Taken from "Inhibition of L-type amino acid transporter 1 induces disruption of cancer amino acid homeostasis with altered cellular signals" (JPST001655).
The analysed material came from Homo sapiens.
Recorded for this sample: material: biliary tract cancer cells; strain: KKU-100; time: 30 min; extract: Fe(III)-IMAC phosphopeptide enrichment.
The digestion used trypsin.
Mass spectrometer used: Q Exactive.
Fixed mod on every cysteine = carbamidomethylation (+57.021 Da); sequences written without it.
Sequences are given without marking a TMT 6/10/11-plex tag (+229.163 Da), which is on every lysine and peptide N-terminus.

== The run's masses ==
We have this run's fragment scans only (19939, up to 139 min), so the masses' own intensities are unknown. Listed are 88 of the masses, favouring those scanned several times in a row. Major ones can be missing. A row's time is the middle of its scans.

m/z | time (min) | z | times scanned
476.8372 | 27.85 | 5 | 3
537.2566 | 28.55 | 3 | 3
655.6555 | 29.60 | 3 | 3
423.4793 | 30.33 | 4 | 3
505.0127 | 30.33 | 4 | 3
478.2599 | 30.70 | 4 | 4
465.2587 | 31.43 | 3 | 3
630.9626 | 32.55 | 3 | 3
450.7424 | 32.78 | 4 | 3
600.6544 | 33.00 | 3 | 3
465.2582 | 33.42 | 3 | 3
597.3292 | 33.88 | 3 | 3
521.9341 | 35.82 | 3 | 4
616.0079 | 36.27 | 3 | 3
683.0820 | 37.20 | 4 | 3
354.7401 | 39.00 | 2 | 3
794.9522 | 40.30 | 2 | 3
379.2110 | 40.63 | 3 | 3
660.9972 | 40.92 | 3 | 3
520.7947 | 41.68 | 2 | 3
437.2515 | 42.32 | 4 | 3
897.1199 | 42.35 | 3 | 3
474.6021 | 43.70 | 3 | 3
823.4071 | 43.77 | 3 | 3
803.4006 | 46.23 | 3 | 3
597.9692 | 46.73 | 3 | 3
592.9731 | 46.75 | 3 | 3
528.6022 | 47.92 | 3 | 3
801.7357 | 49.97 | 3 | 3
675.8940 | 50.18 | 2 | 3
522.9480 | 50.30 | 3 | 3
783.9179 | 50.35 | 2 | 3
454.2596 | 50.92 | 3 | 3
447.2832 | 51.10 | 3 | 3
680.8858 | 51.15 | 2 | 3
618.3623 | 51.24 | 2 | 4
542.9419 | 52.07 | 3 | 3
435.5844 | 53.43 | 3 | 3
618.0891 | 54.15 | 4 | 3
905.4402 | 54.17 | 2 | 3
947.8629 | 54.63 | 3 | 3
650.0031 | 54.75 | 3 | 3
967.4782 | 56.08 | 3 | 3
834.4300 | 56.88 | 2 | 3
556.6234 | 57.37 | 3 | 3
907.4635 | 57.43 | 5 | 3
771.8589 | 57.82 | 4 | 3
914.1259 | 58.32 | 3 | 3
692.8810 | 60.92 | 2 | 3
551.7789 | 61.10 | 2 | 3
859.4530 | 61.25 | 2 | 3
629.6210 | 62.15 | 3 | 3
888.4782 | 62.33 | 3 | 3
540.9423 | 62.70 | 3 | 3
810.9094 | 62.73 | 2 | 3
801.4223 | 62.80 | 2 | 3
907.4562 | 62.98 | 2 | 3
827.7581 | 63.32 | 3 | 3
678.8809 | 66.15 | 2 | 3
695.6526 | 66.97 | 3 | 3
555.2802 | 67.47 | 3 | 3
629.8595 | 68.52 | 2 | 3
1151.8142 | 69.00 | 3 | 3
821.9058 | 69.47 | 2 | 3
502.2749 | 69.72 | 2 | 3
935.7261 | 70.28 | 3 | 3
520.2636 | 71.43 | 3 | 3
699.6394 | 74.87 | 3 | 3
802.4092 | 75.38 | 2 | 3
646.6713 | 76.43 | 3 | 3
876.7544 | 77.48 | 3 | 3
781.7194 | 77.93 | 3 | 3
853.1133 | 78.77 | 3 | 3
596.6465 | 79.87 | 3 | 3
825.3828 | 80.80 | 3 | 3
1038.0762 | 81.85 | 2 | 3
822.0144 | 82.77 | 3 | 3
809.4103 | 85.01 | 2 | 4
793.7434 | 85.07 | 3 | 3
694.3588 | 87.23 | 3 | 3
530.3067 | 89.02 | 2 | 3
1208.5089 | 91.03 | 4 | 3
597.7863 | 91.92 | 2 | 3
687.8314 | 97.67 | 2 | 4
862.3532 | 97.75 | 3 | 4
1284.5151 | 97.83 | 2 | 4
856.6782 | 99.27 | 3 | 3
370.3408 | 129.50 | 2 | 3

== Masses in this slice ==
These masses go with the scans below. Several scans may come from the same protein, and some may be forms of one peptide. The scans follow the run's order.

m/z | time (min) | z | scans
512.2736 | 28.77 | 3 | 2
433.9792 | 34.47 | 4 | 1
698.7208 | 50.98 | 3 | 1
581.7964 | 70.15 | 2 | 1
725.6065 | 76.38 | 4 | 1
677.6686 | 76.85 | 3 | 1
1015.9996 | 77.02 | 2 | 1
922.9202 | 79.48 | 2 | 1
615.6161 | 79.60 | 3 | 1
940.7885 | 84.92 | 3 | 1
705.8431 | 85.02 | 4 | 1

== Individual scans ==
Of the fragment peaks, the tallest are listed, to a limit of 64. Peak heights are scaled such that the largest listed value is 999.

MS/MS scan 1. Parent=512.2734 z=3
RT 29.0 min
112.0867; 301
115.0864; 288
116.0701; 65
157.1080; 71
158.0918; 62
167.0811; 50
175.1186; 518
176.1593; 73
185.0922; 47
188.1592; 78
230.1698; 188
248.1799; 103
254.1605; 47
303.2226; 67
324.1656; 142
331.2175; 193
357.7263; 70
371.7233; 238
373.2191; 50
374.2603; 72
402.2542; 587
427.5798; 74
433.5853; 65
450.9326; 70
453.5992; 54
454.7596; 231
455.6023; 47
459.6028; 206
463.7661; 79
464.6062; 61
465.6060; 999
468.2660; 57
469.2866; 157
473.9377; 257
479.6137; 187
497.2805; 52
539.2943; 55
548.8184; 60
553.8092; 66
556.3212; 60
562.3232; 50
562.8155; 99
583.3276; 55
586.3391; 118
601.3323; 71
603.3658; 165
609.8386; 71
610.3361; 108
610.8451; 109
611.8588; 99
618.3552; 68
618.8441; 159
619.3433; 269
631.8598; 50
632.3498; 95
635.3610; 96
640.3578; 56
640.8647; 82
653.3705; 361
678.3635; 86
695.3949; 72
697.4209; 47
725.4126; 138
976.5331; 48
Candidates, best first:
* TAPSRPS[+79.9663]PTRR | 0.60
* TAPSRPSPT[+79.9663]RR | 0.35
Same sequence; the site is what is uncertain.
From: Nuclear receptor coactivator 5 (NCOA5, Q9HCD5)
Marked peaks under the best match: 112.09 -> immonium R-NH3, 157.11 -> y1-H2O, 158.09 -> y1-NH3, 175.12 -> y1, 230.17 -> cleaved tag, 303.22 -> a1, 331.22 -> b1, 371.72 -> b5²⁺, 374.26 -> a2, 402.25 -> b2, 454.76 -> b7-H3PO4²⁺, 479.61 -> prec-H3PO4³⁺, 553.81 -> b9-H3PO4²⁺, 586.34 -> b4, 631.86 -> b10-H3PO4²⁺, 695.39 -> y6-H3PO4, 725.41 -> b5-NH3

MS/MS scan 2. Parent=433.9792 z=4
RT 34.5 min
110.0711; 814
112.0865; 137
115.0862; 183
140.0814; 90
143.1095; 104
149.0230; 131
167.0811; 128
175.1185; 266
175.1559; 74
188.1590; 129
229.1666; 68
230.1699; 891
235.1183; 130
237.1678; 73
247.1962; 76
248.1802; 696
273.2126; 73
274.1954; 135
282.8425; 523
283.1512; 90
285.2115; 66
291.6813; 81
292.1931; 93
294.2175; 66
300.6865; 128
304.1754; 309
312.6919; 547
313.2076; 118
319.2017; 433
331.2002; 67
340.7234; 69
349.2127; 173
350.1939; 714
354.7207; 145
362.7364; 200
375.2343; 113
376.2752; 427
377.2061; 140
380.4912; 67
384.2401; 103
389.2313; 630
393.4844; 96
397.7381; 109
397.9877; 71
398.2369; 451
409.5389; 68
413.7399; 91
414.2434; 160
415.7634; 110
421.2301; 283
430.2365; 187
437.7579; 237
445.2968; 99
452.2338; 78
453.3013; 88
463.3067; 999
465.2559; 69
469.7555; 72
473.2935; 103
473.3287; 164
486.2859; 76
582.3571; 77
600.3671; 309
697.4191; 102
Candidates, best first:
* M[+15.9949]PARAS[+79.9663]PPHSK | 0.99
From: Fibrosin-1-like protein (FBRSL1, Q9HCM7)
Marked peaks: 110.07 -> immonium H, 112.09 -> immonium R-NH3, 230.17 -> cleaved tag, 291.68 -> y3-H2O²⁺, 300.69 -> y3²⁺, 349.21 -> y4²⁺, 376.28 -> y1, 377.21 -> b1, 397.74 -> y5²⁺, 421.23 -> b6-H3PO4²⁺, 445.30 -> y2-H2O, 463.31 -> y2, 469.76 -> b7-H3PO4²⁺, 582.36 -> y3-H2O, 600.37 -> y3, 697.42 -> y4

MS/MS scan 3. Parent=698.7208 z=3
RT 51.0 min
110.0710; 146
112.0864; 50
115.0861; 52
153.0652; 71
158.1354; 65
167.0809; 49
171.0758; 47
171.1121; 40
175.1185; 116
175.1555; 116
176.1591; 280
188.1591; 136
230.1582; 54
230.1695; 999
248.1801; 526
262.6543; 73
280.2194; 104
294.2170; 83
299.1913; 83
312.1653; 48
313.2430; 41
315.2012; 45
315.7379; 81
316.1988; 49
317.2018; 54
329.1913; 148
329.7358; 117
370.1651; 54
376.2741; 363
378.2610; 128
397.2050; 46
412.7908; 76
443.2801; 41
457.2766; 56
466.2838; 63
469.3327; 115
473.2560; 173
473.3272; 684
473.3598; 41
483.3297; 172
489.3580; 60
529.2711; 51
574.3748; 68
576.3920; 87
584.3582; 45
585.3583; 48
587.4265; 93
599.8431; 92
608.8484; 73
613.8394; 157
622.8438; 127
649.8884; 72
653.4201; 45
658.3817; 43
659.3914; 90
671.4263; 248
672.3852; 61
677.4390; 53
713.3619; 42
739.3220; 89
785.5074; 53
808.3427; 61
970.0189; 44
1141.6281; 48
Candidates, best first:
* KAPPLVENEEAEPGR | 0.90
From: PDZ domain-containing protein GIPC1 (GIPC1, O14908)
Marked peaks: 112.09 -> immonium R-NH3, 175.12 -> y1, 230.17 -> cleaved tag, 294.22 -> b1²⁺, 312.17 -> y3-NH3, 329.19 -> y3, 329.74 -> b2²⁺, 378.26 -> b3²⁺, 483.33 -> b5²⁺, 529.27 -> y5, 587.43 -> b1

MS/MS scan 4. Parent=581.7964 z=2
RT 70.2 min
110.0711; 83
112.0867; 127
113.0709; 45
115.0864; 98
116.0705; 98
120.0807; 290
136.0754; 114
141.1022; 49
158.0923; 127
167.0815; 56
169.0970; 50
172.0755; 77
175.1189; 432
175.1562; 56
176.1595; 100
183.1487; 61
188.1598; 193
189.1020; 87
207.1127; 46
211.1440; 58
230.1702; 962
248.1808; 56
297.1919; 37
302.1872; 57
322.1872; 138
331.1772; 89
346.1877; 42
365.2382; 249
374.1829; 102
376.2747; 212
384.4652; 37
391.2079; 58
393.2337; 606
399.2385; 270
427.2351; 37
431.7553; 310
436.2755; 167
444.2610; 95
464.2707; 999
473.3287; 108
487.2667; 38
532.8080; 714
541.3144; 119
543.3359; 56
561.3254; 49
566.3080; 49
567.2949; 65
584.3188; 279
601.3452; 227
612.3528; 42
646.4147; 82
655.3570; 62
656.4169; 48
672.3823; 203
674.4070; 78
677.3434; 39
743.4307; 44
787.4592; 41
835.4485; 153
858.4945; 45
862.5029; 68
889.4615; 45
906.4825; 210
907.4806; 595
Candidates, best first:
* YAPLS[+79.9663]FR | 0.99
From: Vesicle transport through interaction with t-SNAREs homolog 1B (VTI1B, Q9UEU0)
Marked peaks: 112.09 -> immonium R-NH3, 120.08 -> immonium F, 136.08 -> immonium Y, 141.10 -> int(AP-CO), 158.09 -> y1-NH3, 169.10 -> int(AP), 175.12 -> y1, 183.15 -> int(PL-CO), 211.14 -> int(PL), 230.17 -> cleaved tag, 322.19 -> y2, 365.24 -> a1, 391.21 -> y3-H3PO4, 393.23 -> b1, 436.28 -> a2, 464.27 -> b2, 532.81 -> prec-H3PO4²⁺, 561.33 -> b3, 601.35 -> y5-H3PO4, 646.41 -> a4, 672.38 -> y6-H3PO4, 674.41 -> b4, 743.43 -> b5-H3PO4

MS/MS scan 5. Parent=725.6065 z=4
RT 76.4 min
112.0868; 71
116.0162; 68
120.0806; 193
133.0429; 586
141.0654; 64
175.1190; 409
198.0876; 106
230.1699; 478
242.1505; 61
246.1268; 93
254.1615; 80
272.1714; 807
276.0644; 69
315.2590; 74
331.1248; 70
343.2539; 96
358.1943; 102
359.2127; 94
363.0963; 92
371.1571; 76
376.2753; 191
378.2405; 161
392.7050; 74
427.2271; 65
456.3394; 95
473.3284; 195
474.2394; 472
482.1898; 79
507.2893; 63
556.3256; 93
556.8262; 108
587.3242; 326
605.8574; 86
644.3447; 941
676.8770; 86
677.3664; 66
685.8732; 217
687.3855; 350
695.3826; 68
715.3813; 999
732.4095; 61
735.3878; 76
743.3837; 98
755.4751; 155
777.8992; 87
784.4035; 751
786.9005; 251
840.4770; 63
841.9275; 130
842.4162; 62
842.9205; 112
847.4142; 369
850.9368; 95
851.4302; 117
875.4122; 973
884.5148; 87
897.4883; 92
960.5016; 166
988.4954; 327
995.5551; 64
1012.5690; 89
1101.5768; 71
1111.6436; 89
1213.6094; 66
Candidates, best first:
* EDLGACLLQSDCVVQEGKS[+79.9663]PR | 0.99
From: Cytochrome c oxidase assembly factor 5 (COA5, Q86WW8)
Marked peaks: 112.09 -> immonium R-NH3, 133.04 -> immonium C(cam), 175.12 -> y1, 230.17 -> cleaved tag, 242.15 -> int(LQ), 254.16 -> y2-H2O, 272.17 -> y2, 276.06 -> int(DC), 331.12 -> int(QSD), 359.21 -> b1, 363.10 -> int(SDC), 378.24 -> y5-H3PO4²⁺, 427.23 -> y5²⁺, 474.24 -> b2, 556.33 -> y8-H3PO4²⁺, 556.83 -> y8-H3PO4²⁺ isotope, 587.32 -> b3, 605.86 -> y9-H3PO4²⁺, 644.34 -> b4, 685.87 -> y10-H3PO4²⁺, 687.39 -> a5, 715.38 -> b5, 743.38 -> y11-H3PO4²⁺, 755.48 -> y5-H3PO4, 786.90 -> y12-H3PO4²⁺, 847.41 -> a6, 850.94 -> y13-H3PO4²⁺, 875.41 -> b6, 884.51 -> y6-H3PO4, 960.50 -> a7, 988.50 -> b7, 1012.57 -> y7-H3PO4, 1101.58 -> b8, 1111.64 -> y8-H3PO4

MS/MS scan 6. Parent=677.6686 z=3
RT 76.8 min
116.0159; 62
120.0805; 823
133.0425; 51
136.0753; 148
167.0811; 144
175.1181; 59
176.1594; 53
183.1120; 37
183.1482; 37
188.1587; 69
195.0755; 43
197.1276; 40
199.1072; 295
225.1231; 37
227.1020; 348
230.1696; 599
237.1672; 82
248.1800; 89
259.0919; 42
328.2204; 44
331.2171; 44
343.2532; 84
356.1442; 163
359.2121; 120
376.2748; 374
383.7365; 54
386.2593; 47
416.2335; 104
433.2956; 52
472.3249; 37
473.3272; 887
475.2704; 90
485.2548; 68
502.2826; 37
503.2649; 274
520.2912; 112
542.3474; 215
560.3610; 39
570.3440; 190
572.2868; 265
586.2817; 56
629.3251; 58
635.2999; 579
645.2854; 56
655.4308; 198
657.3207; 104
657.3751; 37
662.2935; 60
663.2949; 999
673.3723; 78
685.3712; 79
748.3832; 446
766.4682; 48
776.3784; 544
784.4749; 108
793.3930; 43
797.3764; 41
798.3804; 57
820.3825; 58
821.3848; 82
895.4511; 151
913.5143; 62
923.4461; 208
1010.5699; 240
Candidates, best first:
* EGSCIFPEELS[+79.9663]PK | 0.99
From: Partner and localizer of BRCA2 (PALB2, Q86YC2)
Marked peaks: 120.08 -> immonium F, 133.04 -> immonium C(cam), 199.11 -> int(PE-CO), 227.10 -> int(PE), 230.17 -> cleaved tag, 237.17 -> y2²⁺, 259.09 -> int(EE), 328.22 -> y4-H3PO4²⁺, 331.22 -> a1, 356.14 -> int(PEE), 359.21 -> b1, 376.27 -> y1, 416.23 -> b2, 473.33 -> y2, 475.27 -> a3, 485.25 -> b3-H2O, 503.26 -> b3, 542.35 -> y3-H3PO4, 635.30 -> a4, 645.29 -> b4-H2O, 655.43 -> y4-H3PO4, 663.29 -> b4, 748.38 -> a5, 776.38 -> b5, 784.47 -> y5-H3PO4, 895.45 -> a6, 913.51 -> y6-H3PO4, 923.45 -> b6, 1010.57 -> y7-H3PO4

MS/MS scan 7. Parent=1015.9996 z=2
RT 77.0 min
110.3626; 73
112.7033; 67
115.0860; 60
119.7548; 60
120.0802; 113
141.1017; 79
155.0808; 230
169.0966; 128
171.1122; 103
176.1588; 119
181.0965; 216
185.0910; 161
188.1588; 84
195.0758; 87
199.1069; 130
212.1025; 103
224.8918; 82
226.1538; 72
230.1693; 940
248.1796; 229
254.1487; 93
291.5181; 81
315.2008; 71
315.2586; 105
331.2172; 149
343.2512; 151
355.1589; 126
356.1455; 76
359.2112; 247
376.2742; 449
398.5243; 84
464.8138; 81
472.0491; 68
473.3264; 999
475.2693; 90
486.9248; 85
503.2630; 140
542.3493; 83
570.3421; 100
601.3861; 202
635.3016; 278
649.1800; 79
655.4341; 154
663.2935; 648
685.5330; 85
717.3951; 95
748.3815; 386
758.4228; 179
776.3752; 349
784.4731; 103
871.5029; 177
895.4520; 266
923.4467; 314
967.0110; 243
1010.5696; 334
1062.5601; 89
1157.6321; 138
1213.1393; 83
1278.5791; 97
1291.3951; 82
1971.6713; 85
The same neutral mass as scan 6, in a different charge state and at about the same time. The peaks in common include scan 6's b1, b3, b4, b5, b6, y1 and y2.
Candidates, best first:
* EGSCIFPEELS[+79.9663]PK | 0.99
From: Partner and localizer of BRCA2 (PALB2, Q86YC2)
Marked peaks: 120.08 -> immonium F, 230.17 -> cleaved tag, 331.22 -> a1, 356.15 -> int(PEE), 359.21 -> b1, 376.27 -> y1, 473.33 -> y2, 475.27 -> a3, 503.26 -> b3, 542.35 -> y3-H3PO4, 635.30 -> a4, 655.43 -> y4-H3PO4, 663.29 -> b4, 748.38 -> a5, 776.38 -> b5, 784.47 -> y5-H3PO4, 895.45 -> a6, 923.45 -> b6, 967.01 -> prec-H3PO4²⁺, 1010.57 -> y7-H3PO4, 1157.63 -> y8-H3PO4, 1278.58 -> b9

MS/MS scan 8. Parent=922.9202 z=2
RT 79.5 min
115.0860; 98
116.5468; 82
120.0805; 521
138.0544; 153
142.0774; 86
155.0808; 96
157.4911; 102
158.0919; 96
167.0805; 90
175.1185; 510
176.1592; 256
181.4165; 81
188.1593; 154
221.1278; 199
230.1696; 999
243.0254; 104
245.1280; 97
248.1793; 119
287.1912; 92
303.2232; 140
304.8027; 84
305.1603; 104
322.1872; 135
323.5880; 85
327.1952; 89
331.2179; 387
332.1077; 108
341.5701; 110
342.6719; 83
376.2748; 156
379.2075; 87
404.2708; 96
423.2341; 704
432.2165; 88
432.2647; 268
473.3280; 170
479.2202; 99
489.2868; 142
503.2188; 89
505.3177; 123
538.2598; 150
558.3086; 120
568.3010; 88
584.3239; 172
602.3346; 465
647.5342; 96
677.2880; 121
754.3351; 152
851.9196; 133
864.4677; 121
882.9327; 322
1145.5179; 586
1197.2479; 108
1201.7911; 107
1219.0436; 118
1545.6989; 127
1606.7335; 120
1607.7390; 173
Candidates, best first:
* TTTS[+79.9663]PFFSEDTFR | 0.85
* TTT[+79.9663]SPFFSEDTFR | 0.10
Same sequence; the site is what is uncertain.
From: Zinc finger protein 827 (ZNF827, Q17R98)
Marked peaks under the best match: 120.08 -> immonium F, 158.09 -> y1-NH3, 175.12 -> y1, 230.17 -> cleaved tag, 245.13 -> int(PF), 303.22 -> a1, 305.16 -> y2-NH3, 322.19 -> y2, 331.22 -> b1, 332.11 -> int(SED), 404.27 -> a2, 423.23 -> y3, 432.26 -> b2, 505.32 -> a3, 538.26 -> y4, 602.33 -> b4-H3PO4, 754.34 -> y6, 1145.52 -> y9

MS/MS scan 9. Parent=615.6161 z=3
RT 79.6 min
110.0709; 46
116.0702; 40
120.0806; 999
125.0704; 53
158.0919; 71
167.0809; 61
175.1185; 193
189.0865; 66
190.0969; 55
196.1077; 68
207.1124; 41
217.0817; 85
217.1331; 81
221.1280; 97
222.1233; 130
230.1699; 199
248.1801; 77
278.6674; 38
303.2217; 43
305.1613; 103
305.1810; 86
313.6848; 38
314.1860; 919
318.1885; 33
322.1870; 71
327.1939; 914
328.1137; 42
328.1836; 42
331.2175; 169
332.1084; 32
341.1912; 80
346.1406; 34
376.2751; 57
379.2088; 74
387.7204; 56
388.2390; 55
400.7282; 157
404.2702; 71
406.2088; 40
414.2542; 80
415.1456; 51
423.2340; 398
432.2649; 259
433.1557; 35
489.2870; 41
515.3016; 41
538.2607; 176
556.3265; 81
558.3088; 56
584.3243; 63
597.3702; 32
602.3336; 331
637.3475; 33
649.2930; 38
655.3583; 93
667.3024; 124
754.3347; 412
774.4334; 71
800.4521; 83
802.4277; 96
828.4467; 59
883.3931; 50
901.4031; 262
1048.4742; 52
Same neutral mass as scan 8, at another charge and at about the same time. Recurring here: scan 8's b1, b2, y1, y2, y3, y4 and y6.
Candidates, best first:
* TTTS[+79.9663]PFFSEDTFR | 0.75
* TTT[+79.9663]SPFFSEDTFR | 0.20
Same sequence; the site is what is uncertain.
From: Zinc finger protein 827 (ZNF827, Q17R98)
Marked peaks under the best match: 120.08 -> immonium F, 158.09 -> y1-NH3, 175.12 -> y1, 189.09 -> int(SE-CO), 217.08 -> int(SE), 230.17 -> cleaved tag, 303.22 -> a1, 305.16 -> y2-NH3, 322.19 -> y2, 331.22 -> b1, 332.11 -> int(SED), 404.27 -> a2, 406.21 -> y3-NH3, 414.25 -> b2-H2O, 423.23 -> y3, 432.26 -> b2, 433.16 -> int(SEDT), 515.30 -> b3-H2O, 538.26 -> y4, 602.33 -> b4-H3PO4, 649.29 -> y5-H2O, 667.30 -> y5, 754.33 -> y6, 883.39 -> y7-H2O, 901.40 -> y7, 1048.47 -> y8

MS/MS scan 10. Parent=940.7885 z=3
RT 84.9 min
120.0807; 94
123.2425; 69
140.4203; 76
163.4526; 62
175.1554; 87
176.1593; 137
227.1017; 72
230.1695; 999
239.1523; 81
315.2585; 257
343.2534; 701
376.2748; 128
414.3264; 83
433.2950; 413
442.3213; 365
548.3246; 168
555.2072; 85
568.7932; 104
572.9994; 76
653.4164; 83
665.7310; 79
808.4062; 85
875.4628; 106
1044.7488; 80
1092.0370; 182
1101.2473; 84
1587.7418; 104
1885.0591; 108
Candidates, best first:
* IVPNIDAGS[+79.9663]IIS[+79.9663]DTERSDDGK | 0.45
* IVPNIDAGS[+79.9663]IISDTERS[+79.9663]DDGK | 0.10
* IVPNIDAGSIIS[+79.9663]DTERS[+79.9663]DDGK | 0.10
* IVPNIDAGS[+79.9663]IISDT[+79.9663]ERSDDGK | 0.10
Same sequence; the site is what is uncertain.
From: Neurobeachin (NBEA, Q8NFP9), if the peptide is right
Marked peaks under the best match: 230.17 -> cleaved tag, 315.26 -> a1, 343.25 -> b1, 376.27 -> y1, 414.33 -> a2, 433.30 -> y2, 442.32 -> b2, 548.32 -> y3, 568.79 -> y8²⁺, 653.42 -> b4

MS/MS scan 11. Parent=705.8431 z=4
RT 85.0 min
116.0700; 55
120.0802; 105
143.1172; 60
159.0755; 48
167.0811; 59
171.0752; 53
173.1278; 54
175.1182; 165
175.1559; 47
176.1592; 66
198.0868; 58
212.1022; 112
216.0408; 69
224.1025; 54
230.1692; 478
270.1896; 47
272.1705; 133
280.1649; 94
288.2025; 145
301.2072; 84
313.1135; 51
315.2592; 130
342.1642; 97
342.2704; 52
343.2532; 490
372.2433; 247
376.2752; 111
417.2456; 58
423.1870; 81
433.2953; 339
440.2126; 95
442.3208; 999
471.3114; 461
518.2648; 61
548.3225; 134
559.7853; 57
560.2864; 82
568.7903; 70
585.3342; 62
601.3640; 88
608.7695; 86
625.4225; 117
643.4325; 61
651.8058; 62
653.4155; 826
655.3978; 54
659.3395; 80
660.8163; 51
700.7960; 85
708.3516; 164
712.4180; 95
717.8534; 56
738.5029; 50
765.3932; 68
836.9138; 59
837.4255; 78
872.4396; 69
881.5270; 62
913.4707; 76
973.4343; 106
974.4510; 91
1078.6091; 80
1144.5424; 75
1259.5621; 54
Candidates, best first:
* IVPNIDAGS[+79.9663]IISDT[+79.9663]ERSDDGK | 0.35
* IVPNIDAGSIIS[+79.9663]DT[+79.9663]ERSDDGK | 0.25
* IVPNIDAGS[+79.9663]IIS[+79.9663]DTERSDDGK | 0.15
* IVPNIDAGSIIS[+79.9663]DTERS[+79.9663]DDGK | 0.10
Same sequence; the site is what is uncertain.
From: Neurobeachin (NBEA, Q8NFP9)
Marked peaks under the best match: 212.10 -> int(PN), 230.17 -> cleaved tag, 315.26 -> a1, 343.25 -> b1, 376.28 -> y1, 433.30 -> y2, 440.21 -> int(PNID), 442.32 -> b2, 518.26 -> y7²⁺, 548.32 -> y3, 559.79 -> y8-H3PO4²⁺, 608.77 -> y8²⁺, 625.42 -> a4, 653.42 -> b4, 660.82 -> y10-H3PO4²⁺, 700.80 -> y10-H2O²⁺, 881.53 -> b6, 1078.61 -> b9-H3PO4

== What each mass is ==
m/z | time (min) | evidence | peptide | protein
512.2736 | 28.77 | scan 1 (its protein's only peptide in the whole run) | TAPSRPS[+79.9663]PTRR (site uncertain) | NCOA5 (rests on one peptide)
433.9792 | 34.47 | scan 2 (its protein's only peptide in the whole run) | M[+15.9949]PARAS[+79.9663]PPHSK | FBRSL1 (rests on one peptide)
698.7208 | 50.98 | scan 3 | KAPPLVENEEAEPGR | GIPC1
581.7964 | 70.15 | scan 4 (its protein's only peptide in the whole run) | YAPLS[+79.9663]FR | VTI1B (rests on one peptide)
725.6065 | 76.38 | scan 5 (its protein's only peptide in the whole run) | EDLGACLLQSDCVVQEGKS[+79.9663]PR | COA5 (rests on one peptide)
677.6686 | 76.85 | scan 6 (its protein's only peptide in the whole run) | EGSCIFPEELS[+79.9663]PK | PALB2 (rests on one peptide)
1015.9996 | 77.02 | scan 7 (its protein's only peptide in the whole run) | EGSCIFPEELS[+79.9663]PK | PALB2 (rests on one peptide)
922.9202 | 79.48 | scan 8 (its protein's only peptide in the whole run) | TTTS[+79.9663]PFFSEDTFR (site uncertain) | ZNF827 (rests on one peptide)
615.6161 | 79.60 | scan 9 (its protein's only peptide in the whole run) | TTTS[+79.9663]PFFSEDTFR (site uncertain) | ZNF827 (rests on one peptide)
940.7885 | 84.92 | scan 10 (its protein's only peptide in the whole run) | IVPNIDAGS[+79.9663]IIS[+79.9663]DTERSDDGK (only a guess) | NBEA, if the peptide is right (rests on one peptide)
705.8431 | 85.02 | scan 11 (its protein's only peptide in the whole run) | IVPNIDAGS[+79.9663]IISDT[+79.9663]ERSDDGK (site uncertain) | NBEA (rests on one peptide)